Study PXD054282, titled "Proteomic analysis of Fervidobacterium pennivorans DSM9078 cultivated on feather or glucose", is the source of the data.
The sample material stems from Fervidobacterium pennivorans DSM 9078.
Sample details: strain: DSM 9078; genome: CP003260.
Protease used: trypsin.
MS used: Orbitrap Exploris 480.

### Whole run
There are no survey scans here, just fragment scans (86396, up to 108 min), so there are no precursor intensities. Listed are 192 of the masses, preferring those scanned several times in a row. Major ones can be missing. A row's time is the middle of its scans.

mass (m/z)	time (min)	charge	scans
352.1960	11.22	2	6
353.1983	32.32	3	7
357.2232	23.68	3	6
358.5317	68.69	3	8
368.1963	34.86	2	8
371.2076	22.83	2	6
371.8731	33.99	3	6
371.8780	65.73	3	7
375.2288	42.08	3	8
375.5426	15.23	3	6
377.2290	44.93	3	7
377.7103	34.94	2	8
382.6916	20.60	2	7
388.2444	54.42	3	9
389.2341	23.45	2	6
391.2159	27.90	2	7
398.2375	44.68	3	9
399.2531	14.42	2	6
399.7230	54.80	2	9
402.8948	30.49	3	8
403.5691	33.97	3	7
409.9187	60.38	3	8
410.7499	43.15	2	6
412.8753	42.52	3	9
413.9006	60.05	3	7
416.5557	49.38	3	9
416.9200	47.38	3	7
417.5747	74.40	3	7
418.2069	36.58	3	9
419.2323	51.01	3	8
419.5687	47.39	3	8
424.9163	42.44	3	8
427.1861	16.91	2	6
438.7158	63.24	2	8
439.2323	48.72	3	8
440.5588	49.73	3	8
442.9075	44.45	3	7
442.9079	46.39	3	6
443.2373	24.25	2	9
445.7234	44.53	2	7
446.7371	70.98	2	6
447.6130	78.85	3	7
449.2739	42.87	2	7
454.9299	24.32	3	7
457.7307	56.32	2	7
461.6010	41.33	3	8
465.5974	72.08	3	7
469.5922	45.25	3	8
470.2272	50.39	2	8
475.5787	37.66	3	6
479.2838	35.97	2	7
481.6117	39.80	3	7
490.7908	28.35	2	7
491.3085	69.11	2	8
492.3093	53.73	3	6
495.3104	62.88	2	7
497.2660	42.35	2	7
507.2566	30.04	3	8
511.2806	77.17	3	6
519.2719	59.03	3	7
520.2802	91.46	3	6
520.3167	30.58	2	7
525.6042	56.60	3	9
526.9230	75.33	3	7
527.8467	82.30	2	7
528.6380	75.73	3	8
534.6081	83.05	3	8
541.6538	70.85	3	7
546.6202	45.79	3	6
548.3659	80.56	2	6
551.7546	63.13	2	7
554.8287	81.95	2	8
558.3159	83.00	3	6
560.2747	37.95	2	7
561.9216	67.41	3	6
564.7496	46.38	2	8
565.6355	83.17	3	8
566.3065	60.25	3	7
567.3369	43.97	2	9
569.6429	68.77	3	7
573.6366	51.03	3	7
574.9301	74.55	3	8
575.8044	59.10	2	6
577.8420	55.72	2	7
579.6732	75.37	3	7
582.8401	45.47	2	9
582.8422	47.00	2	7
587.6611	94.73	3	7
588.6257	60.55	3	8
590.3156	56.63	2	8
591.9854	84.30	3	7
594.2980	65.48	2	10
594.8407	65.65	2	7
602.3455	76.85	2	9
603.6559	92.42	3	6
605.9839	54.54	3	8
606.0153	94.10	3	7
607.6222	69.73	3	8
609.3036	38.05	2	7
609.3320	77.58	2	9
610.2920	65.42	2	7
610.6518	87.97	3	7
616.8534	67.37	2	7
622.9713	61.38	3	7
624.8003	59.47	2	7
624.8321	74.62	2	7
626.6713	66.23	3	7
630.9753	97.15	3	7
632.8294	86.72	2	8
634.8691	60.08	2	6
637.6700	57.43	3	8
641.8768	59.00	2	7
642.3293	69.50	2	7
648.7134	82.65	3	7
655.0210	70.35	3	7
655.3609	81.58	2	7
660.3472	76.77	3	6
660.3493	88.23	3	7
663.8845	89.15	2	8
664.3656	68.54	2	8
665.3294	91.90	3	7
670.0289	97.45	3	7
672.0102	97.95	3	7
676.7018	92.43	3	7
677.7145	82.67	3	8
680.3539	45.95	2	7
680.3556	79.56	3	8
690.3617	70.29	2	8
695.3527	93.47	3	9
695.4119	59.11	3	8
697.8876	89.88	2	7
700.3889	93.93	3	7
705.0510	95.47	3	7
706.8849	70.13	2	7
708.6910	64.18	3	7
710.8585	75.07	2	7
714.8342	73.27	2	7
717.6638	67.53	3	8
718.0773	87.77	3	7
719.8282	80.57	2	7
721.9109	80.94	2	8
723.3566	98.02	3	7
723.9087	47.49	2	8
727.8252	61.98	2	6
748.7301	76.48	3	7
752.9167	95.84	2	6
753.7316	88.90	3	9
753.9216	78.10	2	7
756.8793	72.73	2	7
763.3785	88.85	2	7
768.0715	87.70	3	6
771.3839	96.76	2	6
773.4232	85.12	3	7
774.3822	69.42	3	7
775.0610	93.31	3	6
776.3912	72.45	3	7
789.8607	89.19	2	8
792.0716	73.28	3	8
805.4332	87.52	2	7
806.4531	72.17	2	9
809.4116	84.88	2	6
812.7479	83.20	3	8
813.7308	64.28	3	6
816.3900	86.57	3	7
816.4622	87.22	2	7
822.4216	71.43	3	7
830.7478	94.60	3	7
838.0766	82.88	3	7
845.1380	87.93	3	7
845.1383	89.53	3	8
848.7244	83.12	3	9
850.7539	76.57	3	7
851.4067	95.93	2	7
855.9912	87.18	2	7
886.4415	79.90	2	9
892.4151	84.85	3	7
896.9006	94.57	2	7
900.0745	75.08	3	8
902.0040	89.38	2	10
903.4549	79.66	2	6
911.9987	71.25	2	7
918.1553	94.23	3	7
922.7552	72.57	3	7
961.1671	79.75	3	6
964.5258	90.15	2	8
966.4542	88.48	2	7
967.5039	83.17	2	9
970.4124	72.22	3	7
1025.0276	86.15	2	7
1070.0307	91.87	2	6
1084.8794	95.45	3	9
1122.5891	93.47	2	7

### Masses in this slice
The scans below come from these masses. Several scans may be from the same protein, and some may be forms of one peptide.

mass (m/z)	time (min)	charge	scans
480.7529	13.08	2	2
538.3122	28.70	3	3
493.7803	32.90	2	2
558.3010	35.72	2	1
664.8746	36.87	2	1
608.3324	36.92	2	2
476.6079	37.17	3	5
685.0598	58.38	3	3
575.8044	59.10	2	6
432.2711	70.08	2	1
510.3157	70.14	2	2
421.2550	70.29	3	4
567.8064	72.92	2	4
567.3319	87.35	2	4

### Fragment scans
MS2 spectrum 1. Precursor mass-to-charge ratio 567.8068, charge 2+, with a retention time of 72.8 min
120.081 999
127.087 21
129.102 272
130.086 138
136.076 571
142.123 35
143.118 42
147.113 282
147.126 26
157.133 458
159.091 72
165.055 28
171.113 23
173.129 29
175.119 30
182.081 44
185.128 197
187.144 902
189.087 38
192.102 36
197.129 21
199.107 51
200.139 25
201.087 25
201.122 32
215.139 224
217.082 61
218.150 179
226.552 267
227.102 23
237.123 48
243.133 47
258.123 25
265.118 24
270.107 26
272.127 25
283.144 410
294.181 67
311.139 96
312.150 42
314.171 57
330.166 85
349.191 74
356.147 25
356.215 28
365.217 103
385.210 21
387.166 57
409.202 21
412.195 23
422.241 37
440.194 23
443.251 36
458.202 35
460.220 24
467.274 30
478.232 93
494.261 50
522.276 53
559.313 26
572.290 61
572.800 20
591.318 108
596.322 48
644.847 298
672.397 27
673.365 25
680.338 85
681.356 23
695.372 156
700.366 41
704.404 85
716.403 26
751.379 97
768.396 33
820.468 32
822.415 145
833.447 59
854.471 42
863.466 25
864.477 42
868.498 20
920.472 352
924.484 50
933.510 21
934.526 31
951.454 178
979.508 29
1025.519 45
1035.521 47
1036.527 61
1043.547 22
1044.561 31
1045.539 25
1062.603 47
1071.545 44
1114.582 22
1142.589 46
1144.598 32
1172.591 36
Peptide call: TLSEIIEMAK (prob. 99%)
From: Phosphotransacetylase (Ferpe_2063, H9UF16)
Matched peaks: a2+ = 187.144; y8+ = 920.472; y1+ = 147.113; y1-H2O+ = 129.102; b2+ = 215.139; y2+ = 218.150; y1-NH3+ = 130.086; y5+ = 591.318; y4+ = 478.232; int. LSE = 330.166; y6+ = 704.404; y3+ = 349.191; y7+ = 833.447; int. LSEI = 443.251; y2-NH3+ = 201.122; y2-H2O+ = 200.139; y4-H2O+ = 460.220; b2-H2O+ = 197.129
Likely also present: ALEAAWEAFK, charge 2, m/z 568.29; its peaks: b2+ = 185.128; y2+ = 294.181; b3+ = 314.171; y3+ = 365.217; b4+ = 385.210; y4+ = 494.261; y5+ = 680.338; y6+ = 751.379; y7+ = 822.415; y8+ = 951.454

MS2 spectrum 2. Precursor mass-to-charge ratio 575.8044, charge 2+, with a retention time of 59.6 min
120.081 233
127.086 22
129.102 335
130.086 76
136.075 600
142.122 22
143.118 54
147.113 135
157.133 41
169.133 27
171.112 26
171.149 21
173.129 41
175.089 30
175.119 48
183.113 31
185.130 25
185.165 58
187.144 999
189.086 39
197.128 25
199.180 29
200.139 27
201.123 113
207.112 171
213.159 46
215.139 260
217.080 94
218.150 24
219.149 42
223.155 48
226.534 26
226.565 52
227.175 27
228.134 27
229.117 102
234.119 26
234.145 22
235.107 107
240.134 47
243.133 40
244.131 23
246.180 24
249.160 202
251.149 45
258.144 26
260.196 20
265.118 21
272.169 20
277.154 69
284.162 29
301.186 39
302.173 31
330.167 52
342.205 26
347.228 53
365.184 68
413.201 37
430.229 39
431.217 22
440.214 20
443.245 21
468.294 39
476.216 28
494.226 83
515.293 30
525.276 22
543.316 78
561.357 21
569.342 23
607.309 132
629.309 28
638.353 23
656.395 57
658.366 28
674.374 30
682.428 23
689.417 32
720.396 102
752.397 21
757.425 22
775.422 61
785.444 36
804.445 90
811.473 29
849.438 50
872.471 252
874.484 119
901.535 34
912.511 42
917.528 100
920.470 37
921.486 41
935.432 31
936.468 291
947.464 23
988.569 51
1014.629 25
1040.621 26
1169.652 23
Compared with scan 1, this peptide measures about 16.00 Da heavier. Recurring here: scan 1's b2+, y1+ and y2+. Moved by the same mass: that scan's y3+ to 365.184, y4+ to 494.226, y5+ to 607.309, y6+ to 720.396, y7+ to 849.438.
Peptide call: TLSEIIEM(+15.99)AK (prob. 99%)
From: Phosphotransacetylase (Ferpe_2063, H9UF16)
Matched peaks: a2+ = 187.144; y1-H2O+ = 129.102; y8+ = 936.468; b2+ = 215.139; y8-CH4SO+ = 872.471; y1+ = 147.113; y5+ = 607.309; y2-NH3+ = 201.123; y6+ = 720.396; y4+ = 494.226; y5-CH4SO+ = 543.316; y1-NH3+ = 130.086; y3+ = 365.184; y6-CH4SO+ = 656.395; int. LSE = 330.167; y7+ = 849.438; y3-CH4SO+ = 301.186; y4-CH4SO+ = 430.229; b4-H2O+ = 413.201; y7-CH4SO+ = 785.444; b3+ = 302.173; b3-H2O+ = 284.162; y4-H2O+ = 476.216; y2-H2O+ = 200.139; b2-H2O+ = 197.128; y2+ = 218.150; y9++ = 525.276; b4+ = 431.217
Likely also present: YALDQTISIK, charge 2, m/z 576.32; its peaks: b2+ = 235.107; y2+ = 260.196; y3+ = 347.228; y5+ = 561.357; y6+ = 689.417; y7+ = 804.445; y8+ = 917.528; y9+ = 988.569

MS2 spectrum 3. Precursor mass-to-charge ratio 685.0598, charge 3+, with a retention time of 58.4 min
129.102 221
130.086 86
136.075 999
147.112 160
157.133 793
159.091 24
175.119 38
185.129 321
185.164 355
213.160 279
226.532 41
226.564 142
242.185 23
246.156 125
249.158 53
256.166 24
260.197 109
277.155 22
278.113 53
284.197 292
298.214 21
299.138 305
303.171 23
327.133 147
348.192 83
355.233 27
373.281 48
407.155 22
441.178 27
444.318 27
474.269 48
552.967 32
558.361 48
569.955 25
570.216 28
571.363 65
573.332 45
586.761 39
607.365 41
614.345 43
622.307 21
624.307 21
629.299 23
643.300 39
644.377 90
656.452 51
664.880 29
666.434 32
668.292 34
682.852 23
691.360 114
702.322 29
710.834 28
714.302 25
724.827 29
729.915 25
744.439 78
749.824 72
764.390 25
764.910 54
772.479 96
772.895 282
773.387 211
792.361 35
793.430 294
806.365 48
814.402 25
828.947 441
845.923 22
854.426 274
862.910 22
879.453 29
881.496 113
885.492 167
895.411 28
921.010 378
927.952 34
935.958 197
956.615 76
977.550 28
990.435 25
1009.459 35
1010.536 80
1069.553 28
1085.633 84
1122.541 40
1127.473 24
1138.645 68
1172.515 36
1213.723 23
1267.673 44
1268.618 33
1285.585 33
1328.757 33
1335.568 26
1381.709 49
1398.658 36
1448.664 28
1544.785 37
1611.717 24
Peptide call: VIAIAGAEDKEAIKAVVEAR (prob. 99%)
From: Phosphotransacetylase (Ferpe_2063, H9UF16)
Matched peaks: y16++ = 828.947; y18++ = 921.010; a2+ = 185.164; y15++ = 793.430; b3+ = 284.197; b2+ = 213.160; y17++ = 885.492; y2+ = 246.156; y6+ = 644.377; y10+ = 1085.633; y4+ = 474.269; y5+ = 573.332; y18+++ = 614.345; y11++ = 607.365; y1+ = 175.119; y12+ = 1328.757; y12++ = 664.880; y19++ = 977.550; int. AIA = 256.166; y11+ = 1213.723; int. IAI = 298.214
Likely also present: ALYYYNEKEHWNALIK, charge 3, m/z 685.68; its peaks: y1+ = 147.112; b2+ = 185.129; y2+ = 260.197; b3+ = 348.192; y3+ = 373.281; y4+ = 444.318; y5+ = 558.361; y6+ = 744.439; y7+ = 881.496; y8+ = 1010.536; y10+ = 1267.673; y12+ = 1544.785; b12+ = 1611.717

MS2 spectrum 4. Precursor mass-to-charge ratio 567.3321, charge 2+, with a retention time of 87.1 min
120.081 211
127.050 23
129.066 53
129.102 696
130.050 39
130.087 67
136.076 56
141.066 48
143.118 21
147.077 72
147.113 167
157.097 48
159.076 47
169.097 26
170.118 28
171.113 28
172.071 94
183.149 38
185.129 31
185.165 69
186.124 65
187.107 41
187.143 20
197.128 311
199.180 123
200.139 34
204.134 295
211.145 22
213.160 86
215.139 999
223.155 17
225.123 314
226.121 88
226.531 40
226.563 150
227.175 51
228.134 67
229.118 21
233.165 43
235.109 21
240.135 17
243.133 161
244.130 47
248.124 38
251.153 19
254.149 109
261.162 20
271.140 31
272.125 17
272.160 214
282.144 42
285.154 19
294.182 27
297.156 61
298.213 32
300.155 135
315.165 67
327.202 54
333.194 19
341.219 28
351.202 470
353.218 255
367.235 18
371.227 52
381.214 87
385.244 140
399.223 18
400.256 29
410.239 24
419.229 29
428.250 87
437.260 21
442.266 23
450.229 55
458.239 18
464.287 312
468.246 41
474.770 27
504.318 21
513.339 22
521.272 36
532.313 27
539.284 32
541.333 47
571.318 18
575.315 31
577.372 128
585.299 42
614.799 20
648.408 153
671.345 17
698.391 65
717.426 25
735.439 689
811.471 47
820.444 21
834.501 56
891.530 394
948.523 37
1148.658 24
Peptide call: ELGVSAILFGK (prob. 99%)
From: Phosphotransacetylase (Ferpe_2063, H9UF16)
Matched peaks: a2+ = 215.139; y1-H2O+ = 129.102; y7+ = 735.439; y3+ = 351.202; y9+ = 891.530; b2-H2O+ = 225.123; y4+ = 464.287; y2+ = 204.134; a3+ = 272.160; immonium F = 120.081; y1+ = 147.113; b2+ = 243.133; y6+ = 648.408; int. SAIL = 385.244; b3+ = 300.155; y5+ = 577.372; int. IL-CO = 199.180; b4-H2O+ = 381.214; y1-NH3+ = 130.087; int. GVSA = 315.165; y2-H2O+ = 186.124; y8+ = 834.501; a4+ = 371.227; int. IL = 227.175; int. GV = 157.097; int. SA-H2O = 141.066; int. GVS = 244.130; int. SA = 159.076; int. LF-CO = 233.165; b3-H2O+ = 282.144; y2-NH3+ = 187.107; b5-H2O+ = 468.246; b6-H2O+ = 539.284; int. AIL = 298.213; int. AI = 185.129; int. LG = 171.113; y7-H2O+ = 717.426; y9-H2O++ = 437.260; int. LG-CO = 143.118; int. LF = 261.162; y3-H2O+ = 333.194; b4+ = 399.223

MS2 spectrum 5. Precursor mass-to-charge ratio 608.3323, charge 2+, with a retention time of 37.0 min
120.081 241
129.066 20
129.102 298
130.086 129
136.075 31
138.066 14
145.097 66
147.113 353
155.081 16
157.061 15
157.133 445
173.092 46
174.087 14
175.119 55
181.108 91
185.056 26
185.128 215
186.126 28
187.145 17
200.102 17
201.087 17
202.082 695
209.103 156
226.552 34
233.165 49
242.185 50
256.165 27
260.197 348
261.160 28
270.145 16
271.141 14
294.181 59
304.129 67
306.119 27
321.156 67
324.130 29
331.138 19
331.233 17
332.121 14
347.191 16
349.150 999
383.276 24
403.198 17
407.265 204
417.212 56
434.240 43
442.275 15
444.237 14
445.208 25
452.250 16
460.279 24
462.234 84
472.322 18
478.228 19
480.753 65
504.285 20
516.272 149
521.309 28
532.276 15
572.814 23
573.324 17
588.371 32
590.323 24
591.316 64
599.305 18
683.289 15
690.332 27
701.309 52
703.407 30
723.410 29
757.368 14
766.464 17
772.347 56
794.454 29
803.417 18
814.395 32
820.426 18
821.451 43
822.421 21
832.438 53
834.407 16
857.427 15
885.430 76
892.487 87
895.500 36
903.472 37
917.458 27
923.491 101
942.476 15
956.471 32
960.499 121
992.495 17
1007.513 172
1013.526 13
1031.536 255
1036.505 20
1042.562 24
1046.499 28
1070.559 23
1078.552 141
Peptide call: AIAGAEDKEAIK (prob. 99%)
From: Phosphotransacetylase (Ferpe_2063, H9UF16)
Matched peaks: a2+ = 157.133; y1+ = 147.113; y2+ = 260.197; y1-H2O+ = 129.102; y10+ = 1031.536; b2+ = 185.128; y10++ = 516.272; y1-NH3+ = 130.086; y9+ = 960.499; b9+ = 885.430; y9++ = 480.753; y7+ = 832.438; y2-H2O+ = 242.185; y8+ = 903.472; b10+ = 956.471; y5+ = 588.371; b3+ = 256.165; y4+ = 460.279; y11++ = 572.814; int. AGA = 200.102; y3+ = 331.233; y10-H2O+ = 1013.526

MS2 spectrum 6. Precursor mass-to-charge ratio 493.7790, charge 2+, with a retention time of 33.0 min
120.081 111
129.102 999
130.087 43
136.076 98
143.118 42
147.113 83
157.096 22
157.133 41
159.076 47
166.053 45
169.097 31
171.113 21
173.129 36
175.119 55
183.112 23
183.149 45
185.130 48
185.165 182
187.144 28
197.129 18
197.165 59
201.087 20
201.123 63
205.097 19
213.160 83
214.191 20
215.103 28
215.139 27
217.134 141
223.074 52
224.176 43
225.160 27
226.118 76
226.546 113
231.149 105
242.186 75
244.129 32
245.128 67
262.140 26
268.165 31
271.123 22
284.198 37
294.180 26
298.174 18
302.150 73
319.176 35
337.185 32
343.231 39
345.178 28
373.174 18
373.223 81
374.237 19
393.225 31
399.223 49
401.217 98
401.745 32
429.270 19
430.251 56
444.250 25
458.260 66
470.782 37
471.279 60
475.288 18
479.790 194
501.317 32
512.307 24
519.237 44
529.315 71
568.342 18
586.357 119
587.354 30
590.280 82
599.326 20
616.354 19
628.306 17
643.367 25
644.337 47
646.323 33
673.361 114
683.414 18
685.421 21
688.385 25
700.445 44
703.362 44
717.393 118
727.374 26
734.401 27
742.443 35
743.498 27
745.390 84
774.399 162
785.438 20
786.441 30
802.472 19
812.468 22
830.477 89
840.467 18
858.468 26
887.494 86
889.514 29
Compared with scan 3, the neutral mass is about 1066.61 Da lighter. Shared peaks include that scan's b2+ and b3+. Moved by the same mass, divided by the ion's charge: that scan's y11+ to 147.113 (y1+ here), y12+ to 262.140 (y2+ here), y19++ to 444.250 (y9++ here).
Peptide call: VIAIAGAEDK (prob. 99%)
From: Phosphotransacetylase (Ferpe_2063, H9UF16)
Matched peaks: y1-H2O+ = 129.102; a2+ = 185.165; y8+ = 774.399; b2+ = 213.160; y1+ = 147.113; y6+ = 590.280; y7+ = 703.362; y5+ = 519.237; y1-NH3+ = 130.087; b3+ = 284.198; y2-H2O+ = 244.129; y2+ = 262.140; y9++ = 444.250; y3-H2O+ = 373.174

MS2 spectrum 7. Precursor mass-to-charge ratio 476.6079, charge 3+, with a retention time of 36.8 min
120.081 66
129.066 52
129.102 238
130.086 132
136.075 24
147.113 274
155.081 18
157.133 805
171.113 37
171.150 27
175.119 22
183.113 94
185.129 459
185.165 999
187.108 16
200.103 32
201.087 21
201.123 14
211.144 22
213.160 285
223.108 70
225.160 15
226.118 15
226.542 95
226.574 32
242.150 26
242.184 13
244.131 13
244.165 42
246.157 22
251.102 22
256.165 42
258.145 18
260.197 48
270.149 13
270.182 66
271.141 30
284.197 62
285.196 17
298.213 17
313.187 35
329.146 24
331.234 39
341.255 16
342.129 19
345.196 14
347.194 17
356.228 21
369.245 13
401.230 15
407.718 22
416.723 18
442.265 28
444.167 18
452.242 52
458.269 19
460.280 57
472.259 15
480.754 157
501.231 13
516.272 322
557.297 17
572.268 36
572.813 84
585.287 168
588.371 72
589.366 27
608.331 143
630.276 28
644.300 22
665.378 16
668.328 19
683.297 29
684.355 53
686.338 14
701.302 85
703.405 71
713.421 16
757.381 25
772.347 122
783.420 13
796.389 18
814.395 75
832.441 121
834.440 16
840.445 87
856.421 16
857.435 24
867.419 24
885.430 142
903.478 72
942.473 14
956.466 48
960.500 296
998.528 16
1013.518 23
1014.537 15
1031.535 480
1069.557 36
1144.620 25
Relative to scan 5, the neutral mass is about 212.15 Da heavier. Shared peaks include that scan's y5+, y7+, y8+, y9+, y9++, y10+, y10++ and y11++.
Peptide call: VIAIAGAEDKEAIK (prob. 99%)
From: Phosphotransacetylase (Ferpe_2063, H9UF16)
Matched peaks: a2+ = 185.165; int. IA-CO = 157.133; y10+ = 1031.535; int. IA = 185.129; y10++ = 516.272; y9+ = 960.500; b2+ = 213.160; y1+ = 147.113; y1-H2O+ = 129.102; y9++ = 480.754; y12++ = 608.331; y1-NH3+ = 130.086; y7+ = 832.441; b9+ = 840.445; y11++ = 572.813; y5+ = 588.371; y8+ = 903.478; y6+ = 703.405; b3+ = 284.197; y4+ = 460.280; int. AG = 129.066; y8++ = 452.242; y2+ = 260.197; int. AIA = 256.165; y3+ = 331.234; int. AIAG = 313.187; int. AGA = 200.103; y4-H2O+ = 442.265; int. IAG = 242.150; y11+ = 1144.620; int. AGAE = 329.146; y10-H2O+ = 1013.518; y7-H2O++ = 407.718; int. AE = 201.087; int. KE = 258.145; y7++ = 416.723; int. IAI = 298.213; int. DK = 244.131
Likely also present: IGVVPDEPK, charge 2, m/z 477.27; its peaks: b2+ = 171.113; y2+ = 244.165; b3+ = 270.182; y5+ = 585.287; y6+ = 684.355; y7+ = 783.420

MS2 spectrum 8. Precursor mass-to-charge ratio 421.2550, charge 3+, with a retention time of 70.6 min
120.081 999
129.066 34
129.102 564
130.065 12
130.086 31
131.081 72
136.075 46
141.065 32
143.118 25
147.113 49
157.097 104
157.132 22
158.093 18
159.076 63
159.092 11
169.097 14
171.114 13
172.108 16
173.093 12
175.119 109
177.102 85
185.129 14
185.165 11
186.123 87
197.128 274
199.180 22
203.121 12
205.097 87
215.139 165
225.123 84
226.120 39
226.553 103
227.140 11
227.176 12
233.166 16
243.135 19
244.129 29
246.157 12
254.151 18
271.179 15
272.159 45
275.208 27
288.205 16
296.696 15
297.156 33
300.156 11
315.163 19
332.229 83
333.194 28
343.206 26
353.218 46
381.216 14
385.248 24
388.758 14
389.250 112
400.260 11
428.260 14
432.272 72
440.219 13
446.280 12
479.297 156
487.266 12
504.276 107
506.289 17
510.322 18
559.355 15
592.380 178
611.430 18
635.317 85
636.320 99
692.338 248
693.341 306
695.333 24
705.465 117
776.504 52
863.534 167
Against scan 4, this peptide measures about 128.09 Da heavier. Shared peaks include that scan's b2+, b3+ and y1+. Shifted by that mass: that scan's y2+ to 332.229 (y3+ here), y3+ to 479.297 (y4+ here), y4+ to 592.380 (y5+ here), y5+ to 705.465 (y6+ here), y6+ to 776.504 (y7+ here).
Peptide call: ELGVSAILFGKK (prob. 99%)
From: Phosphotransacetylase (Ferpe_2063, H9UF16)
Matched peaks: immonium F = 120.081; y1-H2O+ = 129.102; y5+ = 592.380; y8+ = 863.534; a2+ = 215.139; y4+ = 479.297; y6+ = 705.465; int. GV = 157.097; int. GK = 186.123; int. FG = 205.097; int. FG-CO = 177.102; b2-H2O+ = 225.123; y3+ = 332.229; int. SA-CO = 131.081; y8++ = 432.272; int. SA = 159.076; y7+ = 776.504; y1+ = 147.113; a3+ = 272.159; int. GVS-H2O = 226.120; int. SA-H2O = 141.065; y1-NH3+ = 130.086; int. GVS = 244.129; int. FGK = 333.194; y2+ = 275.208; int. LG-CO = 143.118; int. AI-CO = 157.132; int. IL-CO = 199.180; b2+ = 243.135; y10++ = 510.322; y5++ = 296.696; int. AI = 185.129; b4-H2O+ = 381.216; y7++ = 388.758; int. LG = 171.114; int. IL = 227.176; b3+ = 300.156

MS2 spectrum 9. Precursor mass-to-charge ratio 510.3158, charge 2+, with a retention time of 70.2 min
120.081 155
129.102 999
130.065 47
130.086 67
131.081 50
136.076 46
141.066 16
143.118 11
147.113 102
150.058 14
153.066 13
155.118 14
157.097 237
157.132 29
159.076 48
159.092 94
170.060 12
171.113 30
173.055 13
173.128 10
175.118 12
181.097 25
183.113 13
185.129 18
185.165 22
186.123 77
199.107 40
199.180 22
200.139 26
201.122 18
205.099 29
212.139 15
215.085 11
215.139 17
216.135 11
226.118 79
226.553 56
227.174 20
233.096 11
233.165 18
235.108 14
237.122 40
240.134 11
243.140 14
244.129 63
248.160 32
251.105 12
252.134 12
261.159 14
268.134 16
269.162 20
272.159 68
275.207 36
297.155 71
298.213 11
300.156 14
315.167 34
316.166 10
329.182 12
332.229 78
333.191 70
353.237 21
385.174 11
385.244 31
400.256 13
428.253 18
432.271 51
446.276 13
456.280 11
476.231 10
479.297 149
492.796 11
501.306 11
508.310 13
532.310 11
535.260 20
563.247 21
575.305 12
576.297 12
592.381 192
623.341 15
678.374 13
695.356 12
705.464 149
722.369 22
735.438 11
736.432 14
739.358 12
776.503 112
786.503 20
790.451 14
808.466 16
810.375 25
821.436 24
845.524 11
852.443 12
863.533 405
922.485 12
Against scan 8, this peptide measures about 242.13 Da lighter. The peaks in common include scan 8's y2+, y3+, y4+, y5+, y6+, y7+, y8+ and y8++.
Peptide call: GVSAILFGKK (prob. 99%)
From: Phosphotransacetylase (Ferpe_2063, H9UF16)
Matched peaks: a2+ = 129.102; y8+ = 863.533; b2+ = 157.097; y5+ = 592.381; immonium F = 120.081; y4+ = 479.297; y6+ = 705.464; y7+ = 776.503; y1+ = 147.113; b3-H2O+ = 226.118; y3+ = 332.229; int. GK = 186.123; b4-H2O+ = 297.155; int. FGK = 333.191; int. SAI = 272.159; y1-NH3+ = 130.086; b3+ = 244.129; y8++ = 432.271; int. SA-CO = 131.081; int. SA = 159.076; y2+ = 275.207; b4+ = 315.167; int. SAIL = 385.244; int. AI-CO = 157.132; int. IL-CO = 199.180; y6++ = 353.237; int. IL = 227.174; b5+ = 428.253; int. AI = 185.129; int. LF-CO = 233.165; int. SA-H2O = 141.066; int. LF = 261.159; a5+ = 400.256; int. LFGK = 446.276; y8-H2O+ = 845.524; prec-H2O++ = 501.306; int. AIL = 298.213; a3+ = 216.135

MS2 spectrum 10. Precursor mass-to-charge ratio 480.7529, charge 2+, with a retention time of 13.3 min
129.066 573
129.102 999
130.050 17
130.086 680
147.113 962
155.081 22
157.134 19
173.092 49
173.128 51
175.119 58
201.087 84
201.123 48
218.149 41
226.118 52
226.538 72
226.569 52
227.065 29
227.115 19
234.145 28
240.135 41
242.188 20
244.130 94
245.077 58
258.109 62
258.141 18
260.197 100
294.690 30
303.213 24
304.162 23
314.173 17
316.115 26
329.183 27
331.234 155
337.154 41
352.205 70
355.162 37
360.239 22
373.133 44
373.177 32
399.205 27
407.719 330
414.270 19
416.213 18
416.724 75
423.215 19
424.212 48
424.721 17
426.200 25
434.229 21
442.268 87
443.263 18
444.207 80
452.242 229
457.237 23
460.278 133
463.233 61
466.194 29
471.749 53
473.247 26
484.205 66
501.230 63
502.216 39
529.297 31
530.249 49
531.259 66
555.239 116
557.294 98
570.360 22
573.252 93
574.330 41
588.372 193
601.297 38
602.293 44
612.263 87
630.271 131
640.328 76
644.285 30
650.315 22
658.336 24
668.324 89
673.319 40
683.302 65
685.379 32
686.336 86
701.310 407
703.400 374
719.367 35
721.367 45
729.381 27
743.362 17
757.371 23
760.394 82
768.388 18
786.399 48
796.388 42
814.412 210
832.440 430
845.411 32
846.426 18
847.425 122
Relative to scan 5, the neutral mass is about 255.16 Da lighter. The peaks in common include that scan's y1+, y2+, y3+, y4+, y5+ and y7+. Moved by the same mass: that scan's b9+ to 630.271 (b6+ here), b10+ to 701.310 (b7+ here).
Peptide call: GAEDKEAIK (prob. 99%)
From: Phosphotransacetylase (Ferpe_2063, H9UF16)
Matched peaks: y1-H2O+ = 129.102; y1+ = 147.113; y1-NH3+ = 130.086; b2+ = 129.066; y7+ = 832.440; b7+ = 701.310; y6+ = 703.400; y7-H2O++ = 407.719; y8++ = 452.242; y5+ = 588.372; y3+ = 331.234; y4+ = 460.278; b6+ = 630.271; y2+ = 260.197; int. DK = 244.130; b6-H2O+ = 612.263; y4-H2O+ = 442.268; int. AE = 201.087; int. AEDK = 444.207; y7++ = 416.724; y6++ = 352.205; b5-NH3+ = 484.205; b7-H2O+ = 683.302; b5+ = 501.230; b3+ = 258.109; int. ED = 245.077; prec-H2O++ = 471.749; int. AE-CO = 173.092; b4+ = 373.133; b8-H2O+ = 796.388; a7+ = 673.319; int. EDKE = 502.216; y5++ = 294.690; int. ED-H2O = 227.065; int. KEA = 329.183; int. AED = 316.115; y5-H2O+ = 570.360; y2-H2O+ = 242.188; int. EAI = 314.173

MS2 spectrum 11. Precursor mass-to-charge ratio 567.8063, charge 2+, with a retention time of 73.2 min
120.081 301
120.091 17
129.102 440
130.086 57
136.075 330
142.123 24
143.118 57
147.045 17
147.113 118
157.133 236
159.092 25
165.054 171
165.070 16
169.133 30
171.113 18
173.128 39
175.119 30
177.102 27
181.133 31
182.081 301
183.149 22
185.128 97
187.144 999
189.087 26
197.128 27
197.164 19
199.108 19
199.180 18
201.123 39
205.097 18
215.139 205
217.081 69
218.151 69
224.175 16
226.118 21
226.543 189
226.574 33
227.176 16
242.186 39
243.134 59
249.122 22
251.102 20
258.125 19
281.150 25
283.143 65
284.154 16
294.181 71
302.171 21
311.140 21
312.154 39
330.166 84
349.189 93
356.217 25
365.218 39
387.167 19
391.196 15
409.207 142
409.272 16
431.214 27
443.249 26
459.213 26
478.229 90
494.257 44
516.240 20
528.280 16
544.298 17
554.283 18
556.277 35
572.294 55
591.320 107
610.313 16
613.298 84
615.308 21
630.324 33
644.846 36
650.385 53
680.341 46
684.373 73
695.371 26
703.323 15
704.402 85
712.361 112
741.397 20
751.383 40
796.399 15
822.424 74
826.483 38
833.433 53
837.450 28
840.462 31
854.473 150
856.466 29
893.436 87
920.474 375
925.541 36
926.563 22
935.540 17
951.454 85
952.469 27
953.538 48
The same precursor as scan 1 and at about the same time. The peaks in common include that scan's y1+, y2+, y3+, y4+, y5+, y6+, y7+ and y8+.
Peptide call: TLSEIIEMAK (prob. 99%)
From: Phosphotransacetylase (Ferpe_2063, H9UF16)
Matched peaks: a2+ = 187.144; y1-H2O+ = 129.102; y8+ = 920.474; b2+ = 215.139; y1+ = 147.113; y5+ = 591.320; y3+ = 349.189; y4+ = 478.229; y6+ = 704.402; int. LSE = 330.166; y2+ = 218.151; y1-NH3+ = 130.086; y7+ = 833.433; y2-NH3+ = 201.123; int. LSE-H2O = 312.154; b4+ = 431.214; b2-H2O+ = 197.128; int. LSEI = 443.249; int. EII = 356.217; b3+ = 302.171; b5+ = 544.298
Likely also present: ALEAAWEAFK, charge 2, m/z 568.29; its peaks: b2+ = 185.128; y2+ = 294.181; y3+ = 365.218; y4+ = 494.257; y5+ = 680.341; y8+ = 951.454

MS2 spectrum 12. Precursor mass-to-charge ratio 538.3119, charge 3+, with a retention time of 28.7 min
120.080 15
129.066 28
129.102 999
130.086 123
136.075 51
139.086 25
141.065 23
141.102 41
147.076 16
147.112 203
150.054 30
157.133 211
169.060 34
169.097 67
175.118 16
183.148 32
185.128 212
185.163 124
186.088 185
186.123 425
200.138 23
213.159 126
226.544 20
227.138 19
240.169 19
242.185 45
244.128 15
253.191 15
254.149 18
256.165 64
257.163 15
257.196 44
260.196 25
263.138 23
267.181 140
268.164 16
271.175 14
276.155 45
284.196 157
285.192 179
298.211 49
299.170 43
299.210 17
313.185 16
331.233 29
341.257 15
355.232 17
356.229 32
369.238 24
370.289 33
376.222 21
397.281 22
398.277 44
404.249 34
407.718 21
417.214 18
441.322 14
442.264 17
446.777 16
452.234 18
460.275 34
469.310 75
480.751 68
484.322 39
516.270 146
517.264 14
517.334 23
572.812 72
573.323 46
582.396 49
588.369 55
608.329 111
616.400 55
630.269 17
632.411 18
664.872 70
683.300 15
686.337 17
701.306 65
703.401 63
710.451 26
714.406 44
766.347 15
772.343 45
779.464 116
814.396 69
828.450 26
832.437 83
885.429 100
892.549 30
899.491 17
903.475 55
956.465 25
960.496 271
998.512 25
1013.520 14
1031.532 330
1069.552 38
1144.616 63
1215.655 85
Against scan 7, the neutral mass is about 185.11 Da heavier. Recurring here: that scan's y8+, y9+, y9++, y10+, y10++, y11+, y11++ and y12++. Moved by the same mass: scan 7's b2+ to 398.277 (b4+ here), b3+ to 469.310 (b5+ here).
Peptide call: GKVIAIAGAEDKEAIK (prob. 99%)
From: Phosphotransacetylase (Ferpe_2063, H9UF16)
Matched peaks: y1-H2O+ = 129.102; b2+ = 186.123; y10+ = 1031.532; y9+ = 960.496; int. IA = 185.128; int. IA-CO = 157.133; y1+ = 147.112; b3+ = 285.192; int. VIA = 284.196; y10++ = 516.270; b3-H2O+ = 267.181; int. VI = 213.159; int. VI-CO = 185.163; y1-NH3+ = 130.086; y12++ = 608.329; y12+ = 1215.655; y7+ = 832.437; b5+ = 469.310; y11++ = 572.812; y13++ = 664.872; y9++ = 480.751; b2-NH3+ = 169.097; int. AIA = 256.165; y6+ = 703.401; y11+ = 1144.616; y8+ = 903.475; y5+ = 588.369; b6+ = 582.396; int. IAI = 298.211; y2-H2O+ = 242.185; b4+ = 398.277; a3+ = 257.196; y14++ = 714.406; y4+ = 460.275; y3+ = 331.233; int. AG = 129.066; b8+ = 710.451; y2+ = 260.196; int. VIAI = 397.281; y7-H2O++ = 407.718; y4-H2O+ = 442.264; int. AIAG = 313.185; b3-NH3+ = 268.164; int. DK = 244.128; y10-H2O+ = 1013.520

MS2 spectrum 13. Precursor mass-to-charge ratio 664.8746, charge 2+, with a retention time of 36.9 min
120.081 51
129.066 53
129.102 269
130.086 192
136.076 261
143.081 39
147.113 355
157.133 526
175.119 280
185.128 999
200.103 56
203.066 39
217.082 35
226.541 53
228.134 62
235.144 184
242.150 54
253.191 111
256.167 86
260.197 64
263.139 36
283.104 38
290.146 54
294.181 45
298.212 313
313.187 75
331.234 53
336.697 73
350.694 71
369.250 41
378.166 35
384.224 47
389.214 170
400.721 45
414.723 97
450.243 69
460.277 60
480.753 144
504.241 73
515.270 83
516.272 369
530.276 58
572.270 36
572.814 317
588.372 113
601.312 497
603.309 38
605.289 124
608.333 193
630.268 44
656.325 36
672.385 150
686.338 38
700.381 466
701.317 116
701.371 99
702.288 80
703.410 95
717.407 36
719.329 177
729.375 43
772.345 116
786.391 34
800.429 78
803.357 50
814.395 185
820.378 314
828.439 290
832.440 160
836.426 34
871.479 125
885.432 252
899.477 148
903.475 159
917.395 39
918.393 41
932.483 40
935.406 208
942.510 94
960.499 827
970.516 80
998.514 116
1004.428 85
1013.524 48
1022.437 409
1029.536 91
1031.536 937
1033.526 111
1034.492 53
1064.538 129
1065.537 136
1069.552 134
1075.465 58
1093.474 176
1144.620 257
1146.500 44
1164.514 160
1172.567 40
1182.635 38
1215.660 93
Compared with scan 7, the neutral mass is about 99.07 Da lighter. Recurring here: scan 7's y8+, y9+, y9++, y10+, y10++, y11+, y11++ and y12++. Shifted by that mass: that scan's b3+ to 185.128 (b2+ here).
Peptide call: IAIAGAEDKEAIK (prob. 99%)
From: Phosphotransacetylase (Ferpe_2063, H9UF16)
Matched peaks: b2+ = 185.128; y10+ = 1031.536; y9+ = 960.499; a2+ = 157.133; y10++ = 516.272; y1+ = 147.113; y11++ = 572.814; b3+ = 298.212; y1-H2O+ = 129.102; y11+ = 1144.620; y12++ = 608.333; y1-NH3+ = 130.086; y7+ = 832.440; y8+ = 903.475; y9++ = 480.753; b11+ = 1069.552; b10+ = 998.514; y5+ = 588.372; y12+ = 1215.660; int. AIA = 256.167; a10+ = 970.516; int. AIAG = 313.187; y2+ = 260.197; y4+ = 460.277; int. AGA = 200.103; int. IAG = 242.150; int. AG = 129.066; y3+ = 331.234; y10-H2O+ = 1013.524; b4+ = 369.250; b12+ = 1182.635

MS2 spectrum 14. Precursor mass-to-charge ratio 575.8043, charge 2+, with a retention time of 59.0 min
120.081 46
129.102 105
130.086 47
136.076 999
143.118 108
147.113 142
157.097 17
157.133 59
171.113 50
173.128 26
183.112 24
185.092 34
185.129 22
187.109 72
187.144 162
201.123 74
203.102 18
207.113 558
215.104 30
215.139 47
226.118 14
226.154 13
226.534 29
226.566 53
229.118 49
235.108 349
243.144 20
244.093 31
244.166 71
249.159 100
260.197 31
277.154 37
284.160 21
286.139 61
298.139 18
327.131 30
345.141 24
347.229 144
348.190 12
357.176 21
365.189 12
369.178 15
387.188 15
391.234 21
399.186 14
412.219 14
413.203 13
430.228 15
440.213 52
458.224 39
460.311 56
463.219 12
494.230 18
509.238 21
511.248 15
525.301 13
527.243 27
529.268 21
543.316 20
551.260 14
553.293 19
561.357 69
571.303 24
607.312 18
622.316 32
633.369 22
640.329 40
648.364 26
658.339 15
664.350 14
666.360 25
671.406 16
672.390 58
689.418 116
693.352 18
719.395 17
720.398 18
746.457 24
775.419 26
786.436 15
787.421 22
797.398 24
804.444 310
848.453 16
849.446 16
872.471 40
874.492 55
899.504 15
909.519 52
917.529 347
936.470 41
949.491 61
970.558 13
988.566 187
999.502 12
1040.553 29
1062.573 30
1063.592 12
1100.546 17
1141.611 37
Same precursor as scan 2. The peaks in common include that scan's b2+, y1+, y3+, y4+, y5+, y6+, y7+ and y8+.
Peptide call: TLSEIIEM(+15.99)AK (prob. 90%)
From: Phosphotransacetylase (Ferpe_2063, H9UF16)
Matched peaks: a2+ = 187.144; y1+ = 147.113; y1-H2O+ = 129.102; y2-NH3+ = 201.123; y1-NH3+ = 130.086; b2+ = 215.139; y8+ = 936.470; y8-CH4SO+ = 872.471; b3-H2O+ = 284.160; y5-CH4SO+ = 543.316; y5+ = 607.312; y4+ = 494.230; y6+ = 720.398; y7+ = 849.446; b7+ = 786.436; y4-CH4SO+ = 430.228; b4-H2O+ = 413.203; y3+ = 365.189
Likely also present: YALDQTISIK, charge 2, m/z 576.32; its peaks: b2+ = 235.108; y2+ = 260.197; y3+ = 347.229; y4+ = 460.311; b4+ = 463.219; y6+ = 689.418; y7+ = 804.444; y8+ = 917.529; y9+ = 988.566

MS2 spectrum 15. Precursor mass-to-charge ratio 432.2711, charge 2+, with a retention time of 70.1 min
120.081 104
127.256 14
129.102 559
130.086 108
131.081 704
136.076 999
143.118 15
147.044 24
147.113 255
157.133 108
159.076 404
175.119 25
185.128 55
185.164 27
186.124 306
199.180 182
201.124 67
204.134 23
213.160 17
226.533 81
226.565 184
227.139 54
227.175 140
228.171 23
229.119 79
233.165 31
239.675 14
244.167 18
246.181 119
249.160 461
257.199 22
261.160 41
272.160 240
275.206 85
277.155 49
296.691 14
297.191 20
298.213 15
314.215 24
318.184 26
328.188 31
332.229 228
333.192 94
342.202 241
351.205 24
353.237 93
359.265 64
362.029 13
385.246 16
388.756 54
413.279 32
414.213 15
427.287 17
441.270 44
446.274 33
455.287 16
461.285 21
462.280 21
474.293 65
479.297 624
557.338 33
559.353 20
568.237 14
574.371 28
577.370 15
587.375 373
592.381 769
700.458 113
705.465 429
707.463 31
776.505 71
Against scan 9, the neutral mass is about 156.09 Da lighter. The peaks in common include that scan's y1+, y2+, y3+, y4+, y5+, y6+, y6++ and y7+. Shifted by that mass: that scan's b4+ to 159.076 (b2+ here), b5+ to 272.160 (b3+ here).
Peptide call: SAILFGKK (prob. 99%)
From: Phosphotransacetylase (Ferpe_2063, H9UF16)
Matched peaks: y5+ = 592.381; a2+ = 131.081; y4+ = 479.297; y1-H2O+ = 129.102; y6+ = 705.465; b2+ = 159.076; int. GK = 186.124; y1+ = 147.113; b3+ = 272.160; y3+ = 332.229; int. IL-CO = 199.180; int. IL = 227.175; y1-NH3+ = 130.086; int. AI-CO = 157.133; immonium F = 120.081; int. FGK = 333.192; y6++ = 353.237; y2+ = 275.206; y7+ = 776.505; int. AI = 185.128; y7++ = 388.756; int. LF = 261.160; int. LFGK = 446.274; int. LF-CO = 233.165; int. LFG = 318.184; y2-H2O+ = 257.199; y4-H2O+ = 461.285; a3+ = 244.167; b4+ = 385.246; int. AIL = 298.213; y5++ = 296.691

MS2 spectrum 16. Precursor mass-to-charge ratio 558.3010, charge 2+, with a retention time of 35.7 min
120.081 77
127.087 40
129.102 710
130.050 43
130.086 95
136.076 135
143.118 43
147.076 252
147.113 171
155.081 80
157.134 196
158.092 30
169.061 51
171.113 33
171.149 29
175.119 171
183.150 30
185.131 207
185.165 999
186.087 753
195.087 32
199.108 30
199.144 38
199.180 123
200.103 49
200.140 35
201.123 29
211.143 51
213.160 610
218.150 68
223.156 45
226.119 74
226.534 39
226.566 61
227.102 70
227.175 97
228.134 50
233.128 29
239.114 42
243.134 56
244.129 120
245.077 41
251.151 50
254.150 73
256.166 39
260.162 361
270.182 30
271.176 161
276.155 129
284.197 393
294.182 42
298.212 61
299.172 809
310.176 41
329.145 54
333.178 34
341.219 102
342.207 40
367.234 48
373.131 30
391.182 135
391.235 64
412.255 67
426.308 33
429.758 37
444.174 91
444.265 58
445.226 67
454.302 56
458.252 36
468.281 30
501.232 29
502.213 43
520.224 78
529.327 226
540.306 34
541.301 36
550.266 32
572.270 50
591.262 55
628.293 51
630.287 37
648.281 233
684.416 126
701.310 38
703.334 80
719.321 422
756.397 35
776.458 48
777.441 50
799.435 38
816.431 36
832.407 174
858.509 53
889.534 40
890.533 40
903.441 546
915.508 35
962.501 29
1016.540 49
Relative to scan 6, this peptide measures about 129.04 Da heavier. Recurring here: scan 6's b2+ and b3+. Moved by the same mass: scan 6's y1+ to 276.155 (y2+ here), y2+ to 391.182 (y3+ here), y5+ to 648.281 (y6+ here), y6+ to 719.321 (y7+ here), y7+ to 832.407 (y8+ here).
Peptide call: VIAIAGAEDKE (prob. 99%)
From: Phosphotransacetylase (Ferpe_2063, H9UF16)
Matched peaks: a2+ = 185.165; b2+ = 213.160; y9+ = 903.441; y7+ = 719.321; b3+ = 284.197; y6+ = 648.281; y8+ = 832.407; y3+ = 391.182; y2+ = 276.155; y4+ = 520.224; int. IAI = 298.212; y5+ = 591.262; int. AGAE = 329.145; int. AGA = 200.103; y4-H2O+ = 502.213; y1-H2O+ = 130.050; int. AIA = 256.166; y7-H2O+ = 701.310

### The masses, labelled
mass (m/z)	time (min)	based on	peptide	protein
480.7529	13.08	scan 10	GAEDKEAIK	Phosphotransacetylase (H9UF16)
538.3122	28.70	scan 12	GKVIAIAGAEDKEAIK	Phosphotransacetylase (H9UF16)
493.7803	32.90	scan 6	VIAIAGAEDK	Phosphotransacetylase (H9UF16)
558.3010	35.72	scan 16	VIAIAGAEDKE	Phosphotransacetylase (H9UF16)
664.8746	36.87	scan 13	IAIAGAEDKEAIK	Phosphotransacetylase (H9UF16)
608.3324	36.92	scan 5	AIAGAEDKEAIK	Phosphotransacetylase (H9UF16)
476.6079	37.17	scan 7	VIAIAGAEDKEAIK	Phosphotransacetylase (H9UF16)
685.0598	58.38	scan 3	VIAIAGAEDKEAIKAVVEAR	Phosphotransacetylase (H9UF16)
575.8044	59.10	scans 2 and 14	TLSEIIEM(+15.99)AK	Phosphotransacetylase (H9UF16)
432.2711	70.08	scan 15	SAILFGKK	Phosphotransacetylase (H9UF16)
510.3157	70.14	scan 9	GVSAILFGKK	Phosphotransacetylase (H9UF16)
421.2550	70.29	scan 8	ELGVSAILFGKK	Phosphotransacetylase (H9UF16)
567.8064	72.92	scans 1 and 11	TLSEIIEMAK	Phosphotransacetylase (H9UF16)
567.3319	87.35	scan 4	ELGVSAILFGK	Phosphotransacetylase (H9UF16)

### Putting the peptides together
- Scans 1, 2, 3, 4, 5, 6, 7, 8, 9, 10, 11, 12, 13, 14, 15 and 16: 13 peptides of Phosphotransacetylase (Ferpe_2063, H9UF16). These scans cover residues 4-13 and 16-49 of its 293 residues.